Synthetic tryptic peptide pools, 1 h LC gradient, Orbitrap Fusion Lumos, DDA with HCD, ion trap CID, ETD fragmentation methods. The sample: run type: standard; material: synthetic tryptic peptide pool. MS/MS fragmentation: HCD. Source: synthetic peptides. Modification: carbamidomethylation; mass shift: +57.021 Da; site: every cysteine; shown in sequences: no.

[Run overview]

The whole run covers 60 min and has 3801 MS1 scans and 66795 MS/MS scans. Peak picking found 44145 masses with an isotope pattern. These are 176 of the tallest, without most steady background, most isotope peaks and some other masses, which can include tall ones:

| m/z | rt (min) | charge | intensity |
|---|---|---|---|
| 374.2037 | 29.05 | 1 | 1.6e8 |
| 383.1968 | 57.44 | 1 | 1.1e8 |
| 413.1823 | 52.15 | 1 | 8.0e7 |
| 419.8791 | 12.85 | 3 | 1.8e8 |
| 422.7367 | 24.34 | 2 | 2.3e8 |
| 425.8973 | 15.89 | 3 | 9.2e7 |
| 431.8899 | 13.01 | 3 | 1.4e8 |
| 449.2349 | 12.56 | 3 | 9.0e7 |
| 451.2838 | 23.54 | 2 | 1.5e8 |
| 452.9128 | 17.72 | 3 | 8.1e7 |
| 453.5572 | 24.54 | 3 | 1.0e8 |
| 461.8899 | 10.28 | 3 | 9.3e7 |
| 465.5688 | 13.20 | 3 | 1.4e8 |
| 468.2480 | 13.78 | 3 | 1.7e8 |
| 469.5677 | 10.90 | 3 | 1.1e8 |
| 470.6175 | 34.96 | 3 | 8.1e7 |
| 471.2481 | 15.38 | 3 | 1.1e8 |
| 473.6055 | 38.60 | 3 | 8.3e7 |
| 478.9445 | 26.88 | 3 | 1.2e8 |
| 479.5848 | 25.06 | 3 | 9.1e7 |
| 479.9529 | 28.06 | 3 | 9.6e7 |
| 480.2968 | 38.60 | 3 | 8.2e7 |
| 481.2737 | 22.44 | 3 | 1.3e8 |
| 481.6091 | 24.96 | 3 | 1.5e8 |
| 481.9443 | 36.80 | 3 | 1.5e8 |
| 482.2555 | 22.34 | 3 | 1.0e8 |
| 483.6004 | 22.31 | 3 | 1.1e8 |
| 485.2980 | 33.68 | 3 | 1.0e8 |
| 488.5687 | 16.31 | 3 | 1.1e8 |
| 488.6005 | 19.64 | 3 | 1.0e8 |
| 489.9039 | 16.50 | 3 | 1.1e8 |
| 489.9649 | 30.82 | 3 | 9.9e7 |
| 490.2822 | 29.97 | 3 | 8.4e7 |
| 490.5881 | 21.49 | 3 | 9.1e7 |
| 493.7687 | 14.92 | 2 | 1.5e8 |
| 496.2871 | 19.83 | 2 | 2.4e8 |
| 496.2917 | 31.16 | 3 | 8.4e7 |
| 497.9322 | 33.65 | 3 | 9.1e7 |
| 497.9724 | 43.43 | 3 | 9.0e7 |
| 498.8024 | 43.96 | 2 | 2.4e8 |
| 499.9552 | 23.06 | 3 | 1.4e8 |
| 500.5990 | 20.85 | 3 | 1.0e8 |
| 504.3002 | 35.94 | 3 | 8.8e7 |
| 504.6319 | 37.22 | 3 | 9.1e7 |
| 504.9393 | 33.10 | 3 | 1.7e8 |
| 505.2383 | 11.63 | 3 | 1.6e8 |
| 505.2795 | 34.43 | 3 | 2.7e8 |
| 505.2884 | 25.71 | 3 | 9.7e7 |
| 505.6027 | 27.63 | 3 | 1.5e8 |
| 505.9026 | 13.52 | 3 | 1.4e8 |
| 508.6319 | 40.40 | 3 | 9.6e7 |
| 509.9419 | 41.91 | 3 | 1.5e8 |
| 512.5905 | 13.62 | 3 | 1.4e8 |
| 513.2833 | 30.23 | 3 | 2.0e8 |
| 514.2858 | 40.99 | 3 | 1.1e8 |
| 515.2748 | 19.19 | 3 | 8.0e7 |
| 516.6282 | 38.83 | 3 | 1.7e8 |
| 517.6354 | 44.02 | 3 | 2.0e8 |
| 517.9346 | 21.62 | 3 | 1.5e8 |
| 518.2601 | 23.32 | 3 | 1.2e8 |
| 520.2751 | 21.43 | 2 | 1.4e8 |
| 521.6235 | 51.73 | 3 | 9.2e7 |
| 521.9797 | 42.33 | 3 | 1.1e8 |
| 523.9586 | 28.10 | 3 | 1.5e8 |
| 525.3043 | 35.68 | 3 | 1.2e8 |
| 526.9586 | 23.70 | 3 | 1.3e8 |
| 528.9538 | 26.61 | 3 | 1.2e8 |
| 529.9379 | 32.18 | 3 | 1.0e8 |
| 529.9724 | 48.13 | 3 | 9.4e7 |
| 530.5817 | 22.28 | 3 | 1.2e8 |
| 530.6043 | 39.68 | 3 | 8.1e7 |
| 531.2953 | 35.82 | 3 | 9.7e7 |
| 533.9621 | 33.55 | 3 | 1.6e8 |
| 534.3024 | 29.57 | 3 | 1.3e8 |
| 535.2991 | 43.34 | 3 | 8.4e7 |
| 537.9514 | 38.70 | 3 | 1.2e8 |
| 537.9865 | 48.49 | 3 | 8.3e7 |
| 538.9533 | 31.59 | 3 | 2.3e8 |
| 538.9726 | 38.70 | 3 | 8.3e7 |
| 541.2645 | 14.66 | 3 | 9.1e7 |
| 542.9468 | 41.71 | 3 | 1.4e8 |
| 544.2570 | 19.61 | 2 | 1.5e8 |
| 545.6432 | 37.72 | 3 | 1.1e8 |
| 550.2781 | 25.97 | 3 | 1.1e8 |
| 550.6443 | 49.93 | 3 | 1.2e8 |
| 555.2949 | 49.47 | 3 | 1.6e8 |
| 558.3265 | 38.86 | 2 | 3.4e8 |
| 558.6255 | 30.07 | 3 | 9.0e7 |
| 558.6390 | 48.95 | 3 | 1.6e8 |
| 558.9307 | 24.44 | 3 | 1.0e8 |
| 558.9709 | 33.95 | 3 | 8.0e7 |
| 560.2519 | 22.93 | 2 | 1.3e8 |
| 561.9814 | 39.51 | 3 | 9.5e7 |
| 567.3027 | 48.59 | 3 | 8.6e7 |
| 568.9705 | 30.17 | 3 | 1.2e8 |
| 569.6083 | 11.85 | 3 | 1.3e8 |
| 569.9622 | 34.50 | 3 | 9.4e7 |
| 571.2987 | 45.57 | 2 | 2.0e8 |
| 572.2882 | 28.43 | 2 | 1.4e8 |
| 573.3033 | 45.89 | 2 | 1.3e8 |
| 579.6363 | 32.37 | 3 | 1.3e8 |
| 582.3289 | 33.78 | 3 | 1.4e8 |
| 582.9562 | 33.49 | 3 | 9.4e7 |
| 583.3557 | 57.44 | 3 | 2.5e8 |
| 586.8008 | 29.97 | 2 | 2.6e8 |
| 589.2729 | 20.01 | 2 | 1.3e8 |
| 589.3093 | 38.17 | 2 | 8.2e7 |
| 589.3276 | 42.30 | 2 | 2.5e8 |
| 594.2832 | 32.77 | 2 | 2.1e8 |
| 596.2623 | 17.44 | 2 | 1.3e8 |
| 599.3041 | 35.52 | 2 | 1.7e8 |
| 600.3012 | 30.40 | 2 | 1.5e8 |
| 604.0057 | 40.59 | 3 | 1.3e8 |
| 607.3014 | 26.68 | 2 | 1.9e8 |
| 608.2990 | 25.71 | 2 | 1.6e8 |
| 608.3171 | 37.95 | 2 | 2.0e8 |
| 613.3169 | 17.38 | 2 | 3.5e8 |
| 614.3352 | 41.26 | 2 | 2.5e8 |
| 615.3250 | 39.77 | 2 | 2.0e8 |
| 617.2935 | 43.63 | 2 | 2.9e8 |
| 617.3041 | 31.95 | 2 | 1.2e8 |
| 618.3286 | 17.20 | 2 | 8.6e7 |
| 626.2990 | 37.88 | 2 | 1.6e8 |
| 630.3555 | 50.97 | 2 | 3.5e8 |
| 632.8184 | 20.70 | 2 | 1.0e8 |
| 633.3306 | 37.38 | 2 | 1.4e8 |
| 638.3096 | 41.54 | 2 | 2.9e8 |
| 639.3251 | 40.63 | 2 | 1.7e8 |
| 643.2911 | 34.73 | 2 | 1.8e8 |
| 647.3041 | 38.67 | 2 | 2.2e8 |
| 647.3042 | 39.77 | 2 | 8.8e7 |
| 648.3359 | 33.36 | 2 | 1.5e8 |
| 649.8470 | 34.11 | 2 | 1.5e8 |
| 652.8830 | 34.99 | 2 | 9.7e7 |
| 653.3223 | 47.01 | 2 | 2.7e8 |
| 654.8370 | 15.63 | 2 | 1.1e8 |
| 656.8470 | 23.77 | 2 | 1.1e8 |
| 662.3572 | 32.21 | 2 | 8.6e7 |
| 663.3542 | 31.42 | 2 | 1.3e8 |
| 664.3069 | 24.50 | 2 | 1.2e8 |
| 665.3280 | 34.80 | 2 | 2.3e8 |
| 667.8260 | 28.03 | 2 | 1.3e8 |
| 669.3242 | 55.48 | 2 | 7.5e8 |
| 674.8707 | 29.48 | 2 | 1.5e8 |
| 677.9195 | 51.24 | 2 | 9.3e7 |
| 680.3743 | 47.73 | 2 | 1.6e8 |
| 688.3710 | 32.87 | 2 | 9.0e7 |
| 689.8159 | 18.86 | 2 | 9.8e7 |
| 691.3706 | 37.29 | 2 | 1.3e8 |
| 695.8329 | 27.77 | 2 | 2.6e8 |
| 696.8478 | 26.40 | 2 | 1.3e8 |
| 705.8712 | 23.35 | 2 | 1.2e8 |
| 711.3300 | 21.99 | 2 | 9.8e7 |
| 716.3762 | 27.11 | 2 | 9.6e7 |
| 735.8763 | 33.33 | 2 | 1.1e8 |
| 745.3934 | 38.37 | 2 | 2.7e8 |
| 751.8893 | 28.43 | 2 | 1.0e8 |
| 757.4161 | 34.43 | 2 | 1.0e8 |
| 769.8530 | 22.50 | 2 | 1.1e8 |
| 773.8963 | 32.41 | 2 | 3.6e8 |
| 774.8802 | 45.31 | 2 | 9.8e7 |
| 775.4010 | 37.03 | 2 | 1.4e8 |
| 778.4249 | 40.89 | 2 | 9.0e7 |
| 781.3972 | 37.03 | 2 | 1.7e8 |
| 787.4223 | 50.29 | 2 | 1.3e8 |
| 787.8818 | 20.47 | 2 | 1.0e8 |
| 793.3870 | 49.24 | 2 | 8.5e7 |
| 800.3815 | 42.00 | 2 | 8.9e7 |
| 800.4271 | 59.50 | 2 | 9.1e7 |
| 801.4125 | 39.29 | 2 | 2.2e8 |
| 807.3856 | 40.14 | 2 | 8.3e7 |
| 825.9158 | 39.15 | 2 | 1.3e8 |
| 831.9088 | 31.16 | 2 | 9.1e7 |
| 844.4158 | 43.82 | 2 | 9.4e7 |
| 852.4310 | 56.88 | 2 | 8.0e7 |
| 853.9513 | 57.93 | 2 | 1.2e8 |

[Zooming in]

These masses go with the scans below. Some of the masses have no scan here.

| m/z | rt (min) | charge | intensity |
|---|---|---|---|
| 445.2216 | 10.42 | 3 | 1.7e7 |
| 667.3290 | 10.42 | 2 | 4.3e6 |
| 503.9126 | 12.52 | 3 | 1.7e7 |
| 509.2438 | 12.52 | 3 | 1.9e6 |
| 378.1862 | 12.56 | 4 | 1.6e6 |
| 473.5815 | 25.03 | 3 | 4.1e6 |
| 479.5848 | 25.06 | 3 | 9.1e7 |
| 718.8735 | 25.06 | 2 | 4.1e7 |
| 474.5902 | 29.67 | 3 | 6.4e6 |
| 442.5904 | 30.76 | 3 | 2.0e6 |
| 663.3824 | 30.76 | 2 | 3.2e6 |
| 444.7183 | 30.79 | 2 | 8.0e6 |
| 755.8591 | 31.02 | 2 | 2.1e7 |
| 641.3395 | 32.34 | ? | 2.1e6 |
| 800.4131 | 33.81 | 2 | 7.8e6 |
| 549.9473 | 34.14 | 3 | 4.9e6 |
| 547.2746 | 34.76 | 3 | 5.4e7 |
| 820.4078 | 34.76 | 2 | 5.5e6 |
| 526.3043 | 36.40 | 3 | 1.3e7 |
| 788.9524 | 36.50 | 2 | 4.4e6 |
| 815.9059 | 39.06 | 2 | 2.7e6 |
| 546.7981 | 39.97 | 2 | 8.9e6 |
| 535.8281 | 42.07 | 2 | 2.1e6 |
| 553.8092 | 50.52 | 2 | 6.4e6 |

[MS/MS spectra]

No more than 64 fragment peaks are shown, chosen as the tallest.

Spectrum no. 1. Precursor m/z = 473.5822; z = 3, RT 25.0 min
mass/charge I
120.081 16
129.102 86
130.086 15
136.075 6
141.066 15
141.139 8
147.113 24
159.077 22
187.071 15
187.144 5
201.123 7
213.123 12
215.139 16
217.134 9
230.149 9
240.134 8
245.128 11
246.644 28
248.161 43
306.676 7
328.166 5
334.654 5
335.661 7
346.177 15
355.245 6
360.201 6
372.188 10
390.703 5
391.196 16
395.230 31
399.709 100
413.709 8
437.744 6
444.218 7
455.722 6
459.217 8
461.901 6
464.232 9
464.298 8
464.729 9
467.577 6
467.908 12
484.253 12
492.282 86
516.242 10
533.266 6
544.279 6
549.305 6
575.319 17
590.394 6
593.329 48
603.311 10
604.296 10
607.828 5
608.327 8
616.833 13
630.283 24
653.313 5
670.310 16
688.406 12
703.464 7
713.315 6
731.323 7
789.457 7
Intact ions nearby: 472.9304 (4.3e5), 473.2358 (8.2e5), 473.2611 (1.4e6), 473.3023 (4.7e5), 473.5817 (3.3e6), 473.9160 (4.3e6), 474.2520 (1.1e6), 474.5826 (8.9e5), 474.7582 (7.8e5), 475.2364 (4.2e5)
Peak identities:
m/z 147.113: y1 +K
m/z 248.161: y2 +T
m/z 395.230: y3 +F
m/z 492.282: y4 +P
m/z 246.644: y4++
m/z 575.319: y5 +T[Dehydrated]
m/z 688.406: y6 +L
m/z 789.457: y7 +T
m/z 616.833: y12++
m/z 187.071: b2 +GE
m/z 372.188: b4 +KG
m/z 459.217: b5 +S
m/z 516.242: b6 +G
m/z 630.283: b7 +N
m/z 731.323: b8 +T
m/z 464.232: b10++ +LT[Dehydrated]
m/z 129.102: y1-H2O
m/z 130.086: y1-NH3
m/z 230.149: y2-H2O
m/z 544.279: y11-NH3++
m/z 607.828: y12-H2O++
m/z 608.327: y12-NH3++
m/z 713.315: b8-H2O
m/z 413.709: b9-H2O++
m/z 455.722: b10-NH3++
m/z 159.077: a2
m/z 467.577: parent-H2O+++
m/z 467.908: parent-NH3+++
m/z 187.144: TL-CO internal
m/z 215.139: TL internal
m/z 217.134: PF-CO internal
m/z 245.128: PF internal
m/z 328.166: T[Dehydrated]PF internal
m/z 346.177: PFT internal
m/z 120.081: F immonium
m/z 464.729: b10++ isotope
Best match: GEKGSGNTLT[Dehydrated]PFTK (about even); GEKGSGNT[Dehydrated]LTPFTK (less likely)
The fragments leave the site open.

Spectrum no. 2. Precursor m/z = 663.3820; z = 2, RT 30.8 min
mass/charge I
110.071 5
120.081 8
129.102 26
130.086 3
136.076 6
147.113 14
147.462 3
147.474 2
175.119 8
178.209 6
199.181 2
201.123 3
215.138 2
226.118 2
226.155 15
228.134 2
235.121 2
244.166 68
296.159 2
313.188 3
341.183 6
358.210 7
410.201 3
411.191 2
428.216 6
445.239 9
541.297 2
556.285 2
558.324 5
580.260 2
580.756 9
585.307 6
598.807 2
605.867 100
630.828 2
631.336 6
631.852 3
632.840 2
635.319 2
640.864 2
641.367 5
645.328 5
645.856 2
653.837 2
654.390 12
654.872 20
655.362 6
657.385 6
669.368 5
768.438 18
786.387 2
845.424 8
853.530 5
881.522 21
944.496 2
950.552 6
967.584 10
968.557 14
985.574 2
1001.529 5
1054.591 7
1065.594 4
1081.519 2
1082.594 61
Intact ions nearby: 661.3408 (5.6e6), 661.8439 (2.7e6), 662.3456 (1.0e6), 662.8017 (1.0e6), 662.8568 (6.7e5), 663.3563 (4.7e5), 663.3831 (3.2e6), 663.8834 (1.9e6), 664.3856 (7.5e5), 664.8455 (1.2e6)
Peak identities:
m/z 147.113: y1 +K
m/z 244.166: y2 +P
m/z 358.210: y3 +N
m/z 445.239: y4 +S
m/z 558.324: y5 +L
m/z 605.867: y11++
m/z 556.285: b5
m/z 669.368: b6 +I
m/z 768.438: b7 +V
m/z 881.522: b8 +L
m/z 968.557: b9 +S
m/z 1082.594: b10 +N
m/z 129.102: y1-H2O
m/z 130.086: y1-NH3
m/z 226.155: y2-H2O
m/z 341.183: y3-NH3
m/z 428.216: y4-NH3
m/z 541.297: y5-NH3
m/z 641.367: a6
m/z 853.530: a8
m/z 1054.591: a10
m/z 654.872: parent-NH3++
m/z 201.123: LS internal
m/z 228.134: NI internal
Best match: DGIRNIVLSNPK (almost certain)

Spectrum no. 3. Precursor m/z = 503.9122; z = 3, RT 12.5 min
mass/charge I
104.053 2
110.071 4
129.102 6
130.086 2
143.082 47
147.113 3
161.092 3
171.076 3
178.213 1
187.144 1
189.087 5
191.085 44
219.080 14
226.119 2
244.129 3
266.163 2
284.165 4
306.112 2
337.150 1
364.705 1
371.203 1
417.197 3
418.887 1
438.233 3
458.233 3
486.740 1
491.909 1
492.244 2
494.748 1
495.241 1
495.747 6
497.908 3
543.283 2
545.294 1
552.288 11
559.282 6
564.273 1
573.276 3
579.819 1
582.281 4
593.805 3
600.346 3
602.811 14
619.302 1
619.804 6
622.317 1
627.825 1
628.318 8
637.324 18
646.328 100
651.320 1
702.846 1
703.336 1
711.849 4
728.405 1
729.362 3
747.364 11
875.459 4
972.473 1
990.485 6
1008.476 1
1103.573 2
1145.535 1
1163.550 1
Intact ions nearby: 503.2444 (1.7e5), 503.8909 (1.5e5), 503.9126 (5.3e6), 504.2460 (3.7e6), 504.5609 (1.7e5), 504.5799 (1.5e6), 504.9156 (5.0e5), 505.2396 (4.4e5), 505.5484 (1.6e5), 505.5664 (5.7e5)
Peak identities:
m/z 147.113: y1 +K
m/z 371.203: y3 +SH
m/z 458.233: y4 +S
m/z 559.282: y5 +T
m/z 747.364: y7 +TS
m/z 875.459: y8 +K
m/z 438.233: y8++
m/z 990.485: y9 +D
m/z 495.747: y9++
m/z 1103.573: y10 +L
m/z 552.288: y10++
m/z 602.811: y11++ +T
m/z 711.849: y13++ +MS
m/z 219.080: b2 +SM
m/z 306.112: b3 +S
m/z 129.102: y1-H2O
m/z 130.086: y1-NH3
m/z 266.163: y2-H2O
m/z 972.473: y9-H2O
m/z 486.740: y9-H2O++
m/z 543.283: y10-H2O++
m/z 593.805: y11-H2O++
m/z 637.324: y12-H2O++
m/z 702.846: y13-H2O++
m/z 703.336: y13-NH3++
m/z 191.085: a2
m/z 497.908: parent-H2O+++
m/z 161.092: ST-CO internal
m/z 171.076: ST-H2O internal
m/z 189.087: ST internal
m/z 244.129: DK internal
m/z 417.197: STLD internal
m/z 104.053: M immonium
m/z 110.071: H immonium
Best match: SMSTLDKTSTSSHK (almost certain)

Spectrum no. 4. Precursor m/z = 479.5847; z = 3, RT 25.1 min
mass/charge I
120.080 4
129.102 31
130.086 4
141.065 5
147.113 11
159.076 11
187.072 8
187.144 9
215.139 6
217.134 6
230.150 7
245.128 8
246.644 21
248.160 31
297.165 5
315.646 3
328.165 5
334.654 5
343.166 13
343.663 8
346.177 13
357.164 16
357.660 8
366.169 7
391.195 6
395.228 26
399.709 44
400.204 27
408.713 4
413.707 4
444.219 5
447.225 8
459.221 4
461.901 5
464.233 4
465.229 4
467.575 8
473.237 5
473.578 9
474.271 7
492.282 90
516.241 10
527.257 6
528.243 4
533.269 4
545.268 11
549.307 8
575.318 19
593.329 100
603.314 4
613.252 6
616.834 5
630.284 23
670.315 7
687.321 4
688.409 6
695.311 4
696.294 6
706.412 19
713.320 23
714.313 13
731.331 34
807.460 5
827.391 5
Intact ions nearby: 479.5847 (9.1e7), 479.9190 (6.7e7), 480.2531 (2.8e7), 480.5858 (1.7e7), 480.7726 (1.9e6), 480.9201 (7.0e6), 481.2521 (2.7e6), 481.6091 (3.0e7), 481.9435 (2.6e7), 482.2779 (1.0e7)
Peak identities:
m/z 147.113: y1 +K
m/z 248.160: y2 +T
m/z 395.228: y3 +F
m/z 492.282: y4 +P
m/z 246.644: y4++
m/z 593.329: y5 +T
m/z 297.165: y5++
m/z 706.412: y6 +L
m/z 807.460: y7 +T
m/z 187.072: b2 +GE
m/z 459.221: b5 +KGS
m/z 516.241: b6 +G
m/z 630.284: b7 +N
m/z 315.646: b7++
m/z 731.331: b8 +T
m/z 366.169: b8++
m/z 473.237: b10++ +LT
m/z 129.102: y1-H2O
m/z 130.086: y1-NH3
m/z 230.150: y2-H2O
m/z 474.271: y4-H2O
m/z 575.318: y5-H2O
m/z 616.834: y12-H2O++
m/z 613.252: b7-NH3
m/z 713.320: b8-H2O
m/z 357.164: b8-H2O++
m/z 357.660: b8-NH3++
m/z 827.391: b9-NH3
m/z 413.707: b9-H2O++
m/z 464.233: b10-H2O++
m/z 159.076: a2
m/z 473.578: parent-H2O+++
m/z 187.144: TL-CO internal
m/z 215.139: TL internal
m/z 217.134: PF-CO internal
m/z 245.128: PF internal
m/z 328.165: TPF-H2O internal
m/z 346.177: TPF internal
m/z 447.225: TPFT internal
m/z 120.080: F immonium
m/z 714.313: b8-H2O isotope
Best match: GEKGSGNTLTPFTK (almost certain)

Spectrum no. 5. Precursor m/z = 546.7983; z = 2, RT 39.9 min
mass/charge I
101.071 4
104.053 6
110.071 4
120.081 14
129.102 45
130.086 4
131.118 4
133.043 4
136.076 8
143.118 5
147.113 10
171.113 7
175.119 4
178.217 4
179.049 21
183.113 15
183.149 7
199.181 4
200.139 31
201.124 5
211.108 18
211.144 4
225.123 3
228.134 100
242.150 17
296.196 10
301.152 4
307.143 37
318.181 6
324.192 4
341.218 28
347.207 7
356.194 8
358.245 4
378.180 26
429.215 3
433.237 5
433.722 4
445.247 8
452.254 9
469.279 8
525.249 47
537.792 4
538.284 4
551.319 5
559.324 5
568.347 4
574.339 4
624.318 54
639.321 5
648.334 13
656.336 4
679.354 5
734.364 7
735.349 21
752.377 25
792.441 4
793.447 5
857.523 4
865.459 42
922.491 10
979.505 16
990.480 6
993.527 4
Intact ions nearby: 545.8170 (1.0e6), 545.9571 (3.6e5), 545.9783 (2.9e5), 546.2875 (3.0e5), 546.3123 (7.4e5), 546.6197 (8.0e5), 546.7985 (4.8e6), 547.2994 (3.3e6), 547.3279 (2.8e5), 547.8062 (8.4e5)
Peak identities:
m/z 179.049: y1 +C
m/z 307.143: y2 +K
m/z 378.180: y3 +A
m/z 525.249: y4 +F
m/z 624.318: y5 +V
m/z 752.377: y6 +Q
m/z 865.459: y7 +L
m/z 433.237: y7++
m/z 979.505: y8 +N
m/z 228.134: b2 +LN
m/z 341.218: b3 +L
m/z 469.279: b4 +Q
m/z 568.347: b5 +V
m/z 735.349: y6-NH3
m/z 211.108: b2-NH3
m/z 324.192: b3-NH3
m/z 452.254: b4-NH3
m/z 551.319: b5-NH3
m/z 200.139: a2
m/z 537.792: parent-H2O++
m/z 538.284: parent-NH3++
m/z 242.150: LQ internal
m/z 318.181: VFA internal
m/z 347.207: FAK internal
m/z 356.194: NLQ internal
m/z 101.071: Q immonium
m/z 120.081: F immonium
m/z 133.043: C(cam) immonium
Best match: LNLQVFAKC (almost certain)

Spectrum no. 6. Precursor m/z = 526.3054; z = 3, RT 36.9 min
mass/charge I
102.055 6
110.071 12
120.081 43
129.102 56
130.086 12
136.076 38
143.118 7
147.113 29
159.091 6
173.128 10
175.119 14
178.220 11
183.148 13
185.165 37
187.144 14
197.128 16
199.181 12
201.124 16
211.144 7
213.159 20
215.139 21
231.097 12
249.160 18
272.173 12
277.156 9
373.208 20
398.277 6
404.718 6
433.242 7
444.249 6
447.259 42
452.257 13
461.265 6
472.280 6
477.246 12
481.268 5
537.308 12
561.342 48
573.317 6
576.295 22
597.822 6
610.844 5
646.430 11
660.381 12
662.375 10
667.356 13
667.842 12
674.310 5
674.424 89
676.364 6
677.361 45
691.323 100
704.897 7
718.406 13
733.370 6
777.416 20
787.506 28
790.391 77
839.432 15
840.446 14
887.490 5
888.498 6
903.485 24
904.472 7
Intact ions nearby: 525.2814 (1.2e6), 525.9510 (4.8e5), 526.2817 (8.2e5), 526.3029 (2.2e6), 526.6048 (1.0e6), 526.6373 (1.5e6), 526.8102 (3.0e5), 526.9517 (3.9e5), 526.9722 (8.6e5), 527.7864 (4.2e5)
Peak identities:
m/z 147.113: y1 +K
m/z 447.259: y4 +SNV
m/z 576.295: y5 +E
m/z 691.323: y6 +D
m/z 790.391: y7 +V
m/z 903.485: y8 +I
m/z 452.257: y8++
m/z 398.277: b4
m/z 561.342: b5 +Y
m/z 674.424: b6 +I
m/z 787.506: b7 +I
m/z 129.102: y1-H2O
m/z 130.086: y1-NH3
m/z 674.310: y6-NH3
m/z 211.144: b2-NH3
m/z 272.173: b5-H2O++
m/z 646.430: a6
m/z 185.165: IV-CO internal
m/z 213.159: IV internal
m/z 249.160: YI-CO internal
m/z 277.156: YI internal
m/z 433.242: VAVY internal
m/z 102.055: E immonium
m/z 136.076: Y immonium
Best match: KVAVYIIVDESNVK (almost certain)

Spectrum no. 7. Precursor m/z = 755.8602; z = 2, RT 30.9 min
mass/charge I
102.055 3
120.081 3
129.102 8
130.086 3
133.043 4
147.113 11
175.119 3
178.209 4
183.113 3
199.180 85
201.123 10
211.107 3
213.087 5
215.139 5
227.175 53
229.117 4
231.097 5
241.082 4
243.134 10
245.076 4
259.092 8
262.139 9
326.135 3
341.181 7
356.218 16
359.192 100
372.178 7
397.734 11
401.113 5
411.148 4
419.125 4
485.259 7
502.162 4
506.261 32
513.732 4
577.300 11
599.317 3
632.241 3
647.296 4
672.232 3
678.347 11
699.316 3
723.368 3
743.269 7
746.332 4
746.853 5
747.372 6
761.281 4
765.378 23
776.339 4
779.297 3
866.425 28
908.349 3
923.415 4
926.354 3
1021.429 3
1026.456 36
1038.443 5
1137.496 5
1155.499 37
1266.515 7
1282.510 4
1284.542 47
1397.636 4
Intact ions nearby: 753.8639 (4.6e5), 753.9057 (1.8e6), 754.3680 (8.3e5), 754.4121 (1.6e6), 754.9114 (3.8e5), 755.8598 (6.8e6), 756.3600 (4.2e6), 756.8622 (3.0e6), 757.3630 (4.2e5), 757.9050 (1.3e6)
Peak identities:
m/z 147.113: y1 +K
m/z 262.139: y2 +D
m/z 359.192: y3 +P
m/z 506.261: y4 +F
m/z 577.300: y5 +A
m/z 678.347: y6 +T
m/z 765.378: y7 +S
m/z 866.425: y8 +T
m/z 1026.456: y9 +C
m/z 513.732: y9++
m/z 1155.499: y10 +E
m/z 1284.542: y11 +E
m/z 1397.636: y12 +L
m/z 699.316: y12++
m/z 227.175: b2 +LL
m/z 356.218: b3 +E
m/z 485.259: b4 +E
m/z 746.332: b6 +CT
m/z 129.102: y1-H2O
m/z 130.086: y1-NH3
m/z 341.181: y3-H2O
m/z 1137.496: y10-H2O
m/z 199.180: a2
m/z 746.853: parent-H2O++
m/z 213.087: PD internal
m/z 215.139: LE-CO internal
m/z 231.097: EE-CO internal
m/z 241.082: EE-H2O internal
m/z 243.134: LE internal
m/z 259.092: EE internal
m/z 372.178: LEE internal
m/z 401.113: EEC-H2O internal
m/z 419.125: EEC internal
m/z 102.055: E immonium
m/z 120.081: F immonium
m/z 133.043: C(cam) immonium
Best match: LLEECTSTAFPDK (almost certain)

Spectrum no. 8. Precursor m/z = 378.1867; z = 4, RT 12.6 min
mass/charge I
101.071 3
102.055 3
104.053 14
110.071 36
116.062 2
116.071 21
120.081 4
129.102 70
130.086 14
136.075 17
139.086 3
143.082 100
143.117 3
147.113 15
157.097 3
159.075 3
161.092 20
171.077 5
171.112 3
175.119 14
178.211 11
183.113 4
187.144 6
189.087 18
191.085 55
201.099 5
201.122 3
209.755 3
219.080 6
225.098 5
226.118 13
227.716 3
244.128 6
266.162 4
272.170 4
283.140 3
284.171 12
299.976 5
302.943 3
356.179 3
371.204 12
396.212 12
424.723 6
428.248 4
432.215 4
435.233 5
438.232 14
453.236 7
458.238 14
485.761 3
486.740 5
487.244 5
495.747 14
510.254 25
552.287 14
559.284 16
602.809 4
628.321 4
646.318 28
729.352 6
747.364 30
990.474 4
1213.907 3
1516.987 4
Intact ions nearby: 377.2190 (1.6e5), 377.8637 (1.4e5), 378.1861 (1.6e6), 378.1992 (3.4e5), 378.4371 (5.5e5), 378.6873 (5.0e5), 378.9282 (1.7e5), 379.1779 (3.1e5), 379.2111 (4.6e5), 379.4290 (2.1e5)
Same neutral mass as scan 3, in a different charge state and at about the same time. The peaks in common include that scan's y4, y5, y7, y8++, y9, y9++, y10++ and y11++.
Peak identities:
m/z 147.113: y1 +K
m/z 284.171: y2 +H
m/z 371.204: y3 +S
m/z 458.238: y4 +S
m/z 559.284: y5 +T
m/z 646.318: y6 +S
m/z 747.364: y7 +T
m/z 438.232: y8++ +K
m/z 990.474: y9 +D
m/z 495.747: y9++
m/z 552.287: y10++ +L
m/z 602.809: y11++ +T
m/z 219.080: b2 +SM
m/z 129.102: y1-H2O
m/z 130.086: y1-NH3
m/z 266.162: y2-H2O
m/z 729.352: y7-H2O
m/z 486.740: y9-H2O++
m/z 191.085: a2
m/z 161.092: ST-CO internal
m/z 171.077: ST-H2O internal
m/z 189.087: ST internal
m/z 225.098: SH internal
m/z 244.128: DK internal
m/z 432.215: DKTS internal
m/z 104.053: M immonium
m/z 110.071: H immonium
m/z 487.244: y9-H2O++ isotope
Best match: SMSTLDKTSTSSHK (almost certain)

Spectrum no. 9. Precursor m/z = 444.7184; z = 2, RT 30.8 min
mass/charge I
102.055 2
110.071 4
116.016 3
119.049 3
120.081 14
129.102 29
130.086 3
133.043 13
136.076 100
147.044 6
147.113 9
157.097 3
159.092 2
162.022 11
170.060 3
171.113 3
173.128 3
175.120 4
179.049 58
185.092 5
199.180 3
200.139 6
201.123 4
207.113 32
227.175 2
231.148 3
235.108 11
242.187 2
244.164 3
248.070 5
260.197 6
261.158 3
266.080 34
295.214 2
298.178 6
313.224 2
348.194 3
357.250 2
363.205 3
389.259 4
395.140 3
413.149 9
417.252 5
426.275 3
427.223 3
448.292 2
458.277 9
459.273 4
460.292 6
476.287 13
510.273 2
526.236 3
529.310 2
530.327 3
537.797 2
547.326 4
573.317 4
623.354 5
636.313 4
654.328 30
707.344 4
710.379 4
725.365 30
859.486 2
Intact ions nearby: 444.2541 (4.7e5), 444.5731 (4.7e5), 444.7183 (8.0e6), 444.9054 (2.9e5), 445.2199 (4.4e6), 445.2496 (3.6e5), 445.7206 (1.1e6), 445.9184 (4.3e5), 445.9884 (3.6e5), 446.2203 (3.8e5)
Peak identities:
m/z 179.049: y1 +C
m/z 266.080: y2 +S
m/z 413.149: y3 +F
m/z 526.236: y4 +L
m/z 654.328: y5 +K
m/z 725.365: y6 +A
m/z 235.108: b2 +YA
m/z 363.205: b3 +K
m/z 476.287: b4 +L
m/z 623.354: b5 +F
m/z 248.070: y2-H2O
m/z 395.140: y3-H2O
m/z 636.313: y5-H2O
m/z 458.277: b4-H2O
m/z 207.113: a2
m/z 448.292: a4
m/z 200.139: AK internal
m/z 242.187: KL internal
m/z 261.158: LF internal
m/z 313.224: AKL internal
m/z 348.194: LFS internal
m/z 389.259: KLF internal
m/z 460.292: AKLF internal
m/z 120.081: F immonium
m/z 133.043: C(cam) immonium
m/z 136.076: Y immonium
m/z 459.273: b4-H2O isotope
Best match: YAKLFSC (almost certain)

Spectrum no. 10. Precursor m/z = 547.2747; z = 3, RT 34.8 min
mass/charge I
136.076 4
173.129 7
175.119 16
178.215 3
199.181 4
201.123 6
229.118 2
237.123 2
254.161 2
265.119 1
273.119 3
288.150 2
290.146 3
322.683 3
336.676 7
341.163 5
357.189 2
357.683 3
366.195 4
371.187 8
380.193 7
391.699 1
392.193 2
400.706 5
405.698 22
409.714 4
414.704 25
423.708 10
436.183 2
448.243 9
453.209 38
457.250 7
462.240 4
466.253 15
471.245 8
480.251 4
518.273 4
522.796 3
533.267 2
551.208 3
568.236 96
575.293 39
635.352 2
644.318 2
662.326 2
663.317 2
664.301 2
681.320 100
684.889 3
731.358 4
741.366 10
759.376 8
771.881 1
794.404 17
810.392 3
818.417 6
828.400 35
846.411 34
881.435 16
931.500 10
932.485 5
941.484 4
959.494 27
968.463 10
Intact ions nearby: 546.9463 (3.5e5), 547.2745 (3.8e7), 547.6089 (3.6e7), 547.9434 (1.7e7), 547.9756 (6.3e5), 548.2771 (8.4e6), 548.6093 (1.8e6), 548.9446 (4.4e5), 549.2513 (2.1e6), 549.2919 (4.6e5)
Peak identities:
m/z 175.119: y1 +R
m/z 290.146: y2 +D
m/z 453.209: y3 +Y
m/z 568.236: y4 +D
m/z 681.320: y5 +L
m/z 341.163: y5++
m/z 794.404: y6 +L
m/z 881.435: y7 +S
m/z 968.463: y8 +S
m/z 533.267: y9++ +P
m/z 771.881: y13++
m/z 254.161: b2 +PR
m/z 518.273: b4 +TY
m/z 575.293: b5 +G
m/z 288.150: b5++
m/z 336.676: b6++ +P
m/z 759.376: b7 +S
m/z 380.193: b7++
m/z 846.411: b8 +S
m/z 423.708: b8++
m/z 959.494: b9 +L
m/z 480.251: b9++
m/z 273.119: y2-NH3
m/z 436.183: y3-NH3
m/z 551.208: y4-NH3
m/z 741.366: b7-H2O
m/z 371.187: b7-H2O++
m/z 828.400: b8-H2O
m/z 414.704: b8-H2O++
m/z 941.484: b9-H2O
m/z 471.245: b9-H2O++
m/z 818.417: a8
m/z 931.500: a9
m/z 173.129: SL-CO internal
m/z 201.123: SL internal
m/z 229.118: LD internal
m/z 237.123: TY-CO internal
m/z 265.119: TY internal
m/z 136.076: Y immonium
Best match: PRTYGPSSLLDYDR (almost certain)

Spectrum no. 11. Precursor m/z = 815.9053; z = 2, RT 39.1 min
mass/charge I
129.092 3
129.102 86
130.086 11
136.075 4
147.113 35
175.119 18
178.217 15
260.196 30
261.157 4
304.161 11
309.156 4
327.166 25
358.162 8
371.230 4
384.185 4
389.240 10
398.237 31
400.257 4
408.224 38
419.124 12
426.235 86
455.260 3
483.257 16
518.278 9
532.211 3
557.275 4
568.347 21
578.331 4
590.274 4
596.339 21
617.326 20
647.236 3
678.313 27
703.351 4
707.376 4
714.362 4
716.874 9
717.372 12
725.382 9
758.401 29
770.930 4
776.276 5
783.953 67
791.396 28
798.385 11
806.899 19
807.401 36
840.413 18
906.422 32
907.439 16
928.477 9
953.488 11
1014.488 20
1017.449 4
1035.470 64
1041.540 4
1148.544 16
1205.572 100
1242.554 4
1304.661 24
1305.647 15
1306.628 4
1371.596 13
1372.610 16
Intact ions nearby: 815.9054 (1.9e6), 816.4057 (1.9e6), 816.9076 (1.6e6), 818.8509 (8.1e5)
Peak identities:
m/z 147.113: y1 +K
m/z 260.196: y2 +I
m/z 389.240: y3 +E
m/z 518.278: y4 +E
m/z 678.313: y5 +C
m/z 791.396: y6 +I
m/z 906.422: y7 +D
m/z 1035.470: y8 +E
m/z 1148.544: y9 +I
m/z 1205.572: y10 +G
m/z 716.874: y12++ +KV
m/z 327.166: b3 +[Gln->pyro-Glu]-QSK
m/z 426.235: b4 +V
m/z 483.257: b5 +G
m/z 596.339: b6 +I
m/z 725.382: b7 +E
m/z 840.413: b8 +D
m/z 953.488: b9 +I
m/z 1242.554: b11 +CE
m/z 1371.596: b12 +E
m/z 129.102: y1-H2O
m/z 130.086: y1-NH3
m/z 371.230: y3-H2O
m/z 1017.449: y8-H2O
m/z 309.156: b3-H2O
m/z 408.224: b4-H2O
m/z 578.331: b6-H2O
m/z 707.376: b7-H2O
m/z 398.237: a4
m/z 455.260: a5
m/z 568.347: a6
m/z 806.899: parent-H2O++
m/z 358.162: IED internal
m/z 419.124: CEE internal
m/z 532.211: ICEE internal
m/z 717.372: y12++ isotope
m/z 807.401: parent-H2O++ isotope
m/z 907.439: y7 isotope
m/z 1372.610: b12 isotope
Best match: [Gln->pyro-Glu]-QSKVGIEDICEEIK (almost certain)

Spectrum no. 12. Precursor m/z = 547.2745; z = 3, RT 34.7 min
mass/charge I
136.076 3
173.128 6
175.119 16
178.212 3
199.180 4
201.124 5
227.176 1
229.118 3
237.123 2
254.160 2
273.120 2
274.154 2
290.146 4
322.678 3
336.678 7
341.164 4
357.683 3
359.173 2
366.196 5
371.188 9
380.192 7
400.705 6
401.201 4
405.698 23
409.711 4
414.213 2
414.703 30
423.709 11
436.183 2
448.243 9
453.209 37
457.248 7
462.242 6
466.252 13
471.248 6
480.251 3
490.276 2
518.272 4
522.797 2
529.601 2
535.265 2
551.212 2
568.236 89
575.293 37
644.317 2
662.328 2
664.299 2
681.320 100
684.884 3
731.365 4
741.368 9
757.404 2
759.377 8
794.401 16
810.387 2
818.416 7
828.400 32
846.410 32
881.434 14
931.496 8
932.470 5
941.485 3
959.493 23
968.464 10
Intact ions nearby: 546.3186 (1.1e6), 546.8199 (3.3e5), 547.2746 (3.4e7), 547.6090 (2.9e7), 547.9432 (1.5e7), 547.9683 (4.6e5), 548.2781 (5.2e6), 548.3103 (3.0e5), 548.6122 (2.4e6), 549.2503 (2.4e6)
The same precursor as scan 10 and at about the same time. Shared peaks include that scan's y2, y3, y4, y5, y5++, y6, y7 and y8.
Peak identities:
m/z 175.119: y1 +R
m/z 290.146: y2 +D
m/z 453.209: y3 +Y
m/z 568.236: y4 +D
m/z 681.320: y5 +L
m/z 341.164: y5++
m/z 794.401: y6 +L
m/z 881.434: y7 +S
m/z 968.464: y8 +S
m/z 254.160: b2 +PR
m/z 518.272: b4 +TY
m/z 575.293: b5 +G
m/z 336.678: b6++ +P
m/z 759.377: b7 +S
m/z 380.192: b7++
m/z 846.410: b8 +S
m/z 423.709: b8++
m/z 959.493: b9 +L
m/z 480.251: b9++
m/z 273.120: y2-NH3
m/z 436.183: y3-NH3
m/z 551.212: y4-NH3
m/z 664.299: y5-NH3
m/z 741.368: b7-H2O
m/z 371.188: b7-H2O++
m/z 828.400: b8-H2O
m/z 414.703: b8-H2O++
m/z 941.485: b9-H2O
m/z 471.248: b9-H2O++
m/z 490.276: a4
m/z 818.416: a8
m/z 931.496: a9
m/z 173.128: SL-CO internal
m/z 199.180: LL-CO internal
m/z 201.124: SL internal
m/z 227.176: LL internal
m/z 229.118: LD internal
m/z 136.076: Y immonium
Best match: PRTYGPSSLLDYDR (almost certain)

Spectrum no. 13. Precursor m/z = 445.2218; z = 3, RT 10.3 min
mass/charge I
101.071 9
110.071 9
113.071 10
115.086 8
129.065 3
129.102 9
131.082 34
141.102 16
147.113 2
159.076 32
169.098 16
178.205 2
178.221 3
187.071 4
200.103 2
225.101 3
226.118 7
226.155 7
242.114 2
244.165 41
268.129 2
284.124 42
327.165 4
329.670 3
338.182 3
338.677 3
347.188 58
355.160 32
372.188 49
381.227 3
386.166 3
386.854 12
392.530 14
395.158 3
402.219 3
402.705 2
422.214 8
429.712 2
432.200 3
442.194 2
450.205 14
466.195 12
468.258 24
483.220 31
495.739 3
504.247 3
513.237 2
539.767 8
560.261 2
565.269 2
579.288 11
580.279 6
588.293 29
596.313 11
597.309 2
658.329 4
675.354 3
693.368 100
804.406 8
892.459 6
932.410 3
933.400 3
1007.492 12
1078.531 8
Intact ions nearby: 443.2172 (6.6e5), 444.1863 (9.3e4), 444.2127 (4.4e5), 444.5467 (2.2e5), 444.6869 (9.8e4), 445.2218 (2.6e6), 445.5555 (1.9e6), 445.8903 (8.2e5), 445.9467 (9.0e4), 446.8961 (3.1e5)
Peak identities:
m/z 147.113: y1 +K
m/z 244.165: y2 +P
m/z 381.227: y3 +H
m/z 468.258: y4 +S
m/z 596.313: y5 +Q
m/z 693.368: y6 +P
m/z 347.188: y6++
m/z 892.459: y8 +AQ
m/z 1007.492: y9 +D
m/z 504.247: y9++
m/z 1078.531: y10 +A
m/z 539.767: y10++
m/z 588.293: y11++ +P
m/z 392.530: y11+++
m/z 159.076: b2 +AS
m/z 327.165: b4 +PA
m/z 442.194: b5 +D
m/z 513.237: b6 +A
m/z 129.102: y1-H2O
m/z 226.155: y2-H2O
m/z 226.118: y4-NH3++
m/z 579.288: y5-NH3
m/z 675.354: y6-H2O
m/z 338.182: y6-H2O++
m/z 338.677: y6-NH3++
m/z 804.406: y7-NH3
m/z 402.219: y7-H2O++
m/z 402.705: y7-NH3++
m/z 495.739: y9-NH3++
m/z 131.082: a2
m/z 141.102: PA-CO internal
m/z 169.098: PA internal
m/z 187.071: AD internal
m/z 200.103: AQ internal
m/z 225.101: SH internal
m/z 284.124: PAD internal
m/z 355.160: PADA internal
m/z 386.166: ADAQ internal
m/z 450.205: PQSH internal
m/z 483.220: PADAQ internal
m/z 580.279: PADAQP internal
m/z 101.071: Q immonium
m/z 110.071: H immonium
m/z 597.309: y5 isotope
Best match: ASPADAQPQSHPK (almost certain)

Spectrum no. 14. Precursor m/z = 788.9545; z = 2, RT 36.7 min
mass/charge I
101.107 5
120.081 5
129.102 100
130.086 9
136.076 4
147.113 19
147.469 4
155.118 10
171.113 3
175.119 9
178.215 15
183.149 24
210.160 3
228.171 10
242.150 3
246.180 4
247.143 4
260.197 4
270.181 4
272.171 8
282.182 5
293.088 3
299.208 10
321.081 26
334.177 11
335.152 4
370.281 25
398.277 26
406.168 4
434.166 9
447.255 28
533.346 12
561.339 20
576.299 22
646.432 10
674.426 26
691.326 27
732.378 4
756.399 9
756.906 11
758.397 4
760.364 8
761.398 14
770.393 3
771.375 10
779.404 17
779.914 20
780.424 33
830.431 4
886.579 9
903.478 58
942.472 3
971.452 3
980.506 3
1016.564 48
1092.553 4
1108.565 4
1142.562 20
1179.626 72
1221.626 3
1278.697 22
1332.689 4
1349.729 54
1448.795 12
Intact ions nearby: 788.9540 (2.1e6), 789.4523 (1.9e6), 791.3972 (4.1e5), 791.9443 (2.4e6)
The same neutral mass as scan 6, in a different charge state and at about the same time. Shared peaks include that scan's b4, b5, b6, y1, y4, y5, y6 and y8.
Peak identities:
m/z 147.113: y1 +K
m/z 246.180: y2 +V
m/z 447.255: y4 +SN
m/z 576.299: y5 +E
m/z 691.326: y6 +D
m/z 903.478: y8 +IV
m/z 1016.564: y9 +I
m/z 1179.626: y10 +Y
m/z 1278.697: y11 +V
m/z 1349.729: y12 +A
m/z 1448.795: y13 +V
m/z 228.171: b2 +KV
m/z 299.208: b3 +A
m/z 398.277: b4 +V
m/z 561.339: b5 +Y
m/z 674.426: b6 +I
m/z 886.579: b8 +IV
m/z 129.102: y1-H2O
m/z 130.086: y1-NH3
m/z 210.160: b2-H2O
m/z 282.182: b3-NH3
m/z 101.107: a1
m/z 370.281: a4
m/z 533.346: a5
m/z 646.432: a6
m/z 171.113: VA internal
m/z 270.181: VAV internal
m/z 334.177: AVY internal
m/z 136.076: Y immonium
Best match: KVAVYIIVDESNVK (almost certain)

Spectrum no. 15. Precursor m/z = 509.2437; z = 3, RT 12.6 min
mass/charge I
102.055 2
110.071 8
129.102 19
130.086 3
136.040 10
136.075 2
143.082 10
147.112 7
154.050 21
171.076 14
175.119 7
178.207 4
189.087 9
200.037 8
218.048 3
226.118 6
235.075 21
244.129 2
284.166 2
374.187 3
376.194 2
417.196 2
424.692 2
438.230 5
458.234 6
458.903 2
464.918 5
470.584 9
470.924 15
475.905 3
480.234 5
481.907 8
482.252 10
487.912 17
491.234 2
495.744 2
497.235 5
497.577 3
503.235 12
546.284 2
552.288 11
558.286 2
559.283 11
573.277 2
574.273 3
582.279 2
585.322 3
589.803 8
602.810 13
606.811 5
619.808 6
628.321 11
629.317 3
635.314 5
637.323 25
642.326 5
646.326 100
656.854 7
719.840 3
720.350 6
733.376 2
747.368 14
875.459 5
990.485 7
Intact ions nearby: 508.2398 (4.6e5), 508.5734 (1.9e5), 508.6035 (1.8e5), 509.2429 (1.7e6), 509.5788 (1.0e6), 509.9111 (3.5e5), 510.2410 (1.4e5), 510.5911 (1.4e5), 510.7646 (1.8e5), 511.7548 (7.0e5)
Against scan 8, this peptide measures about 15.99 Da heavier. The peaks in common include scan 8's y5, y6, y7, y8++, y9, y9++, y10++ and y11++. Shifted by that mass: that scan's b2 to 235.075.
Peak identities:
m/z 147.112: y1 +K
m/z 284.166: y2 +H
m/z 458.234: y4 +SS
m/z 559.283: y5 +T
m/z 646.326: y6 +S
m/z 747.368: y7 +T
m/z 374.187: y7++
m/z 875.459: y8 +K
m/z 438.230: y8++
m/z 990.485: y9 +D
m/z 495.744: y9++
m/z 552.288: y10++ +L
m/z 602.810: y11++ +T
m/z 719.840: y13++ +M[Oxidation]S
m/z 480.234: y13+++
m/z 235.075: b2 +SM[Oxidation]
m/z 129.102: y1-H2O
m/z 130.086: y1-NH3
m/z 637.323: y12-H2O++
m/z 171.076: b2-CH4SO
m/z 487.912: parent-CH4SO+++
m/z 503.235: parent-H2O+++
m/z 189.087: ST internal
m/z 244.129: DK internal
m/z 417.196: STLD internal
m/z 110.071: H immonium
Best match: SM[Oxidation]STLDKTSTSSHK (almost certain)

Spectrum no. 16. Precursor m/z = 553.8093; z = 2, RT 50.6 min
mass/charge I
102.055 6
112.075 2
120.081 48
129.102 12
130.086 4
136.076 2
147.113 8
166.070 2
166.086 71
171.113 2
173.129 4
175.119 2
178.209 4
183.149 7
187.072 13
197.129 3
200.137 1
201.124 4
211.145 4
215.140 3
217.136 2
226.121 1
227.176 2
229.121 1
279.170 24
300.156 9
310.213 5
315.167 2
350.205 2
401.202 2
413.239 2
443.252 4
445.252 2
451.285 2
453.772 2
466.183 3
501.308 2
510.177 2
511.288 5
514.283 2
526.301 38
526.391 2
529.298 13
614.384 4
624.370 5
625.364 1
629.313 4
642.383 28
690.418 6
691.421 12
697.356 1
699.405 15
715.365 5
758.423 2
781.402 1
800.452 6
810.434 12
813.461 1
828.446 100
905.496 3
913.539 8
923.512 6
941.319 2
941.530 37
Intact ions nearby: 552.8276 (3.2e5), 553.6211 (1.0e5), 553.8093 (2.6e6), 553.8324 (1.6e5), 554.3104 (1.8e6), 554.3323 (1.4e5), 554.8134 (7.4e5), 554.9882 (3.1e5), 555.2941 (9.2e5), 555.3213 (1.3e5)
Peak identities:
m/z 166.086: y1 +F
m/z 279.170: y2 +I
m/z 200.137: b2 +KA
m/z 315.167: b3 +D
m/z 529.298: b5 +TL
m/z 642.383: b6 +I
m/z 699.405: b7 +G
m/z 350.205: b7++
m/z 828.446: b8 +E
m/z 941.530: b9 +I
m/z 511.288: b5-H2O
m/z 624.370: b6-H2O
m/z 810.434: b8-H2O
m/z 923.512: b9-H2O
m/z 501.308: a5
m/z 614.384: a6
m/z 800.452: a8
m/z 913.539: a9
m/z 171.113: IG internal
m/z 187.072: AD internal
m/z 197.129: TL-H2O internal
m/z 215.140: TL internal
m/z 227.176: LI internal
m/z 300.156: IGE internal
m/z 401.202: ADTL internal
m/z 413.239: LIGE internal
m/z 443.252: DTLI internal
m/z 102.055: E immonium
m/z 120.081: F immonium
m/z 625.364: b6-H2O isotope
Best match: KADTLIGEIF (almost certain)

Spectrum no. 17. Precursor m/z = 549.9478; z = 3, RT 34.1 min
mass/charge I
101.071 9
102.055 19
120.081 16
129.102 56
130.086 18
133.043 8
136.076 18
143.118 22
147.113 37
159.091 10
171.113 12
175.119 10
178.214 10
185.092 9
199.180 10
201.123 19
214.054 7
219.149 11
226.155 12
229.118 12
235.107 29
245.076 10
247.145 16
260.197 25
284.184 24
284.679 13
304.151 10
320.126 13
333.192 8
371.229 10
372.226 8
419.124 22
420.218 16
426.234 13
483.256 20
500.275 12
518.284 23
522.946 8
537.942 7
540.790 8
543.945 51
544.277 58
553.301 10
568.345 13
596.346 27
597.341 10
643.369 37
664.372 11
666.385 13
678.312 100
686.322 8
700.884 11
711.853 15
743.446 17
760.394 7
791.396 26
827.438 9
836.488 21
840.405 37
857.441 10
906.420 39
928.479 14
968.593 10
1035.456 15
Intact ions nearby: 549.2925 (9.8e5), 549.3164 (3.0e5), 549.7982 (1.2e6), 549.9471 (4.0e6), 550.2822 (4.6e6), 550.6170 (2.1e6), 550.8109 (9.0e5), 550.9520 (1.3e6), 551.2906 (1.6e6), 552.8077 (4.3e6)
Relative to scan 11, the neutral mass is about 17.03 Da heavier. The peaks in common include scan 11's y1, y2, y4, y5, y6, y7 and y8. Shifted by that mass: that scan's b5 to 500.275, b8 to 857.441.
Peak identities:
m/z 147.113: y1 +K
m/z 260.197: y2 +I
m/z 518.284: y4 +EE
m/z 678.312: y5 +C
m/z 791.396: y6 +I
m/z 906.420: y7 +D
m/z 1035.456: y8 +E
m/z 760.394: y13++
m/z 500.275: b5
m/z 857.441: b8 +IED
m/z 129.102: y1-H2O
m/z 130.086: y1-NH3
m/z 371.229: y3-H2O
m/z 426.234: b4-NH3
m/z 483.256: b5-NH3
m/z 596.346: b6-NH3
m/z 840.405: b8-NH3
m/z 420.218: b8-H2O++
m/z 686.322: b12-NH3++
m/z 101.071: a1
m/z 543.945: parent-H2O+++
m/z 544.277: parent-NH3+++
m/z 143.118: GI-CO internal
m/z 171.113: GI internal
m/z 201.123: DI-CO internal
m/z 229.118: DI internal
m/z 245.076: ED internal
m/z 372.226: SKVG internal
m/z 419.124: CEE internal
m/z 102.055: E immonium
m/z 133.043: C(cam) immonium
m/z 597.341: b6-NH3 isotope
Best match: QSKVGIEDICEEIK (almost certain)

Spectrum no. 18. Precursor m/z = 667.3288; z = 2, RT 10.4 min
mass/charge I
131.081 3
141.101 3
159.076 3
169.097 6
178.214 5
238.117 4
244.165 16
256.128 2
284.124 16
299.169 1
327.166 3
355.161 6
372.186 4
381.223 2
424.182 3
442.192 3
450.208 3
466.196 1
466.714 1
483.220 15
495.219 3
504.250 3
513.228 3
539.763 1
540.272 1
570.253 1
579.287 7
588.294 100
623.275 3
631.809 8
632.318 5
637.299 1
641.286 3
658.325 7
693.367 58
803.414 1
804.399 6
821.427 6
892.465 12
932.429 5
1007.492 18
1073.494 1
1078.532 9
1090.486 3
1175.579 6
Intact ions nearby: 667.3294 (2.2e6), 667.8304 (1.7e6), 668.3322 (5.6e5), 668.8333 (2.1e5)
The same neutral mass as scan 13, at another charge and at about the same time. The peaks in common include that scan's y3, y6, y8, y9, y9++, y10, y10++ and y11++.
Peak identities:
m/z 244.165: y2 +PK
m/z 381.223: y3 +H
m/z 693.367: y6 +PQS
m/z 821.427: y7 +Q
m/z 892.465: y8 +A
m/z 1007.492: y9 +D
m/z 504.250: y9++
m/z 1078.532: y10 +A
m/z 539.763: y10++
m/z 1175.579: y11 +P
m/z 588.294: y11++
m/z 631.809: y12++ +S
m/z 159.076: b2 +AS
m/z 256.128: b3 +P
m/z 327.166: b4 +A
m/z 442.192: b5 +D
m/z 513.228: b6 +A
m/z 641.286: b7 +Q
m/z 1090.486: b11
m/z 579.287: y5-NH3
m/z 803.414: y7-H2O
m/z 804.399: y7-NH3
m/z 238.117: b3-H2O
m/z 424.182: b5-H2O
m/z 495.219: b6-H2O
m/z 623.275: b7-H2O
m/z 131.081: a2
m/z 299.169: a4
m/z 658.325: parent-H2O++
m/z 141.101: PA-CO internal
m/z 169.097: PA internal
m/z 284.124: PAD internal
m/z 355.161: PADA internal
m/z 450.208: PQSH internal
m/z 483.220: PADAQ internal
m/z 540.272: y10++ isotope
m/z 632.318: y12++ isotope
Best match: ASPADAQPQSHPK (almost certain)

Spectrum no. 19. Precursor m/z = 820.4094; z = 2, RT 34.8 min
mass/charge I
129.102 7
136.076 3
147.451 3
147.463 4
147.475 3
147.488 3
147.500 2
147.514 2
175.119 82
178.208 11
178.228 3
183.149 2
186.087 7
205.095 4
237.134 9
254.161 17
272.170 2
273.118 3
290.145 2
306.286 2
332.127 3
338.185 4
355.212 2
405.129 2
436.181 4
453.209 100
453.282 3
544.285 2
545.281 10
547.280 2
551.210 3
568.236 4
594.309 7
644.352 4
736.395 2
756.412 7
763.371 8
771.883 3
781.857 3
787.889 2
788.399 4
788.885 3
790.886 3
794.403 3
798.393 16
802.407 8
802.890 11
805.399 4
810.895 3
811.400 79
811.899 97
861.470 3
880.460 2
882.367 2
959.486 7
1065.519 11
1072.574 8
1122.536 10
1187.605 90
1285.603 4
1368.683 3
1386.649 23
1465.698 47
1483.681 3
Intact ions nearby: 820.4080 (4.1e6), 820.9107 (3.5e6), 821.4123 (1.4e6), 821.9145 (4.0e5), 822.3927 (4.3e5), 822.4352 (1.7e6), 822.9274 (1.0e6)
Same neutral mass as scan 10, in a different charge state and at about the same time. The peaks in common include that scan's b2, b9, y1, y2, y3, y4, y6 and y13++.
Peak identities:
m/z 175.119: y1 +R
m/z 290.145: y2 +D
m/z 453.209: y3 +Y
m/z 568.236: y4 +D
m/z 794.403: y6 +LL
m/z 1065.519: y9 +PSS
m/z 1122.536: y10 +G
m/z 1285.603: y11 +Y
m/z 1386.649: y12 +T
m/z 771.883: y13++ +R
m/z 254.161: b2 +PR
m/z 355.212: b3 +T
m/z 959.486: b9
m/z 1072.574: b10 +L
m/z 1187.605: b11 +D
m/z 594.309: b11++
m/z 1465.698: b13 +YD
m/z 273.118: y2-NH3
m/z 436.181: y3-NH3
m/z 551.210: y4-NH3
m/z 763.371: y13-NH3++
m/z 237.134: b2-NH3
m/z 338.185: b3-NH3
m/z 811.400: parent-H2O++
m/z 811.899: parent-NH3++
m/z 136.076: Y immonium
Best match: PRTYGPSSLLDYDR (almost certain)

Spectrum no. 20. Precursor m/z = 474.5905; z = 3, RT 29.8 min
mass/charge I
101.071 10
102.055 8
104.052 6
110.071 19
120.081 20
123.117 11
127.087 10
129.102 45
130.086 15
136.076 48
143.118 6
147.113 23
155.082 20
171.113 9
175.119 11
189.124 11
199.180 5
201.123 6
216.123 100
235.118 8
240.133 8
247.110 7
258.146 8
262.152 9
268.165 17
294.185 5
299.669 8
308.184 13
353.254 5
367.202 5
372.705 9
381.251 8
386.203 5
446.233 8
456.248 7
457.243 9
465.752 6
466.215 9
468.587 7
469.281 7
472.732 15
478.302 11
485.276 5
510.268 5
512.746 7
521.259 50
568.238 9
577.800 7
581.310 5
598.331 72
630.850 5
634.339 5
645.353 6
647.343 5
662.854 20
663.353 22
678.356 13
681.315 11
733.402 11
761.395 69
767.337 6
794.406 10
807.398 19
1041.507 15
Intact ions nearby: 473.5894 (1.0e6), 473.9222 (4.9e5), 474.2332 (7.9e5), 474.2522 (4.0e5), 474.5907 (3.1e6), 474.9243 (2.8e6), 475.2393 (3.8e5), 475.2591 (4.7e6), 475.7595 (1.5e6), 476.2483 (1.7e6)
Peak identities:
m/z 147.113: y1 +K
m/z 678.356: y5
m/z 807.398: y6 +E
m/z 472.732: y7++ +H
m/z 1041.507: y8 +P
m/z 521.259: y8++
m/z 577.800: y9++ +L
m/z 634.339: y10++ +L
m/z 662.854: y11++ +G
m/z 155.082: b2 +PG
m/z 268.165: b3 +L
m/z 381.251: b4 +L
m/z 478.302: b5 +P
m/z 308.184: b6++ +H
m/z 372.705: b7++ +E
m/z 510.268: b9++ +FQ
m/z 129.102: y1-H2O
m/z 130.086: y1-NH3
m/z 258.146: y2-NH3
m/z 386.203: y3-NH3
m/z 512.746: y8-NH3++
m/z 127.087: a2
m/z 353.254: a4
m/z 468.587: parent-H2O+++
m/z 767.337: PHEFQQ internal
m/z 101.071: Q immonium
m/z 102.055: E immonium
m/z 110.071: H immonium
m/z 120.081: F immonium
m/z 663.353: y11++ isotope
Best match: PGLLPHEFQQQK (almost certain)

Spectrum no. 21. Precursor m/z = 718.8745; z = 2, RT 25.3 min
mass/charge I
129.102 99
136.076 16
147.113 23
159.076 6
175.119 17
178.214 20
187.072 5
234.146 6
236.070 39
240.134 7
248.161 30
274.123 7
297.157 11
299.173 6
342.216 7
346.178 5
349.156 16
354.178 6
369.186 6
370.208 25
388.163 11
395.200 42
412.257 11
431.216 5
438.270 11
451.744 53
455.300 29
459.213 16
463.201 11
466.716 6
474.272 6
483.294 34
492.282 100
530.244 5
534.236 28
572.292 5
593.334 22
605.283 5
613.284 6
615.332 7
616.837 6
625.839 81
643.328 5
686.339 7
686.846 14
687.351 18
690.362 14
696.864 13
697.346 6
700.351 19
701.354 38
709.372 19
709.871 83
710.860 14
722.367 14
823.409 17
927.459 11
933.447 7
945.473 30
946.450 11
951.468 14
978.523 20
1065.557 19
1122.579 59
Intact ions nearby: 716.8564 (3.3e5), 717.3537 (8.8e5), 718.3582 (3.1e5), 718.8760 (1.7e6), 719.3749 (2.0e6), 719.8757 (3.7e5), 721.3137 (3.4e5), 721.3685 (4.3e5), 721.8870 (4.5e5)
The same neutral mass as scan 4, in a different charge state and at about the same time. The peaks in common include scan 4's b2, y1, y2, y4 and y5.
Peak identities:
m/z 147.113: y1 +K
m/z 248.161: y2 +T
m/z 492.282: y4 +PF
m/z 593.334: y5 +T
m/z 978.523: y9
m/z 1065.557: y10 +S
m/z 1122.579: y11 +G
m/z 625.839: y12++ +K
m/z 690.362: y13++ +E
m/z 187.072: b2 +GE
m/z 945.473: b10
m/z 129.102: y1-H2O
m/z 474.272: y4-H2O
m/z 616.837: y12-H2O++
m/z 297.157: b3-H2O
m/z 354.178: b4-H2O
m/z 927.459: b10-H2O
m/z 159.076: a2
m/z 709.871: parent-H2O++
m/z 346.178: TPF internal
Best match: GEKGSGNTLTPFTK (almost certain)

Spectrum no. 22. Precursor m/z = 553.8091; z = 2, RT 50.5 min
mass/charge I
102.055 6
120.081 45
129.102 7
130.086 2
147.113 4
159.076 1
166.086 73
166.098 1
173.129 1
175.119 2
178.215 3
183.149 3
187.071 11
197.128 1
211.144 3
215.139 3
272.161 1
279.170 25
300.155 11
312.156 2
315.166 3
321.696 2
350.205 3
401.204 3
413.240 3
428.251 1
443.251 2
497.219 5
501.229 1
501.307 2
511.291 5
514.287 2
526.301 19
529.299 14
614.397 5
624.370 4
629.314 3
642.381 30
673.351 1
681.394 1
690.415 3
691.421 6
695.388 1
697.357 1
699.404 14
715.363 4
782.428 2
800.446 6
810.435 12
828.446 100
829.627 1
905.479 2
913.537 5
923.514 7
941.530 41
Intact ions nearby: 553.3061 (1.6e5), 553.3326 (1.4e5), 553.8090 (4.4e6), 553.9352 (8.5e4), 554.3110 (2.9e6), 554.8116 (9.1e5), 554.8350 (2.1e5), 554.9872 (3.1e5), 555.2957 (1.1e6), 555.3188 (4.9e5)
The same precursor as scan 16 and at about the same time. The peaks in common include scan 16's b5, b6, b7, b7++, b8, b9, y1 and y2.
Peak identities:
m/z 166.086: y1 +F
m/z 279.170: y2 +I
m/z 315.166: b3 +KAD
m/z 529.299: b5 +TL
m/z 642.381: b6 +I
m/z 321.696: b6++
m/z 699.404: b7 +G
m/z 350.205: b7++
m/z 828.446: b8 +E
m/z 941.530: b9 +I
m/z 511.291: b5-H2O
m/z 624.370: b6-H2O
m/z 681.394: b7-H2O
m/z 810.435: b8-H2O
m/z 923.514: b9-H2O
m/z 501.307: a5
m/z 800.446: a8
m/z 913.537: a9
m/z 159.076: AD-CO internal
m/z 187.071: AD internal
m/z 197.128: TL-H2O internal
m/z 215.139: TL internal
m/z 300.155: IGE internal
m/z 401.204: ADTL internal
m/z 413.240: LIGE internal
m/z 443.251: DTLI internal
m/z 102.055: E immonium
m/z 120.081: F immonium
Best match: KADTLIGEIF (almost certain)

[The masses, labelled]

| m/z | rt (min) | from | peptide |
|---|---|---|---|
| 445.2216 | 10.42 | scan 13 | ASPADAQPQSHPK |
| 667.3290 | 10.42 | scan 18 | ASPADAQPQSHPK |
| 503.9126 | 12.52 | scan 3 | SMSTLDKTSTSSHK |
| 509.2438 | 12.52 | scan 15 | SM[Oxidation]STLDKTSTSSHK |
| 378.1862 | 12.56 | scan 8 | SMSTLDKTSTSSHK |
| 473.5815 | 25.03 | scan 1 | GEKGSGNTLT[Dehydrated]PFTK (uncertain) |
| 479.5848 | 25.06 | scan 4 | GEKGSGNTLTPFTK |
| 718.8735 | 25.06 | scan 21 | GEKGSGNTLTPFTK |
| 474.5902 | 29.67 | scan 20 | PGLLPHEFQQQK |
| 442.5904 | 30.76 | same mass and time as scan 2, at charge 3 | DGIRNIVLSNPK |
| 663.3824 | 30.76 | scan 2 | DGIRNIVLSNPK |
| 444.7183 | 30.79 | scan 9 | YAKLFSC |
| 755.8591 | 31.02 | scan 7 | LLEECTSTAFPDK |
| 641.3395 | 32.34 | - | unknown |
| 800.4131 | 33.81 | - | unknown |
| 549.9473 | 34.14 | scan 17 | QSKVGIEDICEEIK |
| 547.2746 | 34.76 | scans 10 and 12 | PRTYGPSSLLDYDR |
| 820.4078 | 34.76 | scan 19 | PRTYGPSSLLDYDR |
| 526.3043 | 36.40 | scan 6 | KVAVYIIVDESNVK |
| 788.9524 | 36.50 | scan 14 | KVAVYIIVDESNVK |
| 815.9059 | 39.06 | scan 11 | [Gln->pyro-Glu]-QSKVGIEDICEEIK |
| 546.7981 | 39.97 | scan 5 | LNLQVFAKC |
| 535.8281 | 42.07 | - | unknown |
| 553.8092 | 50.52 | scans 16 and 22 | KADTLIGEIF |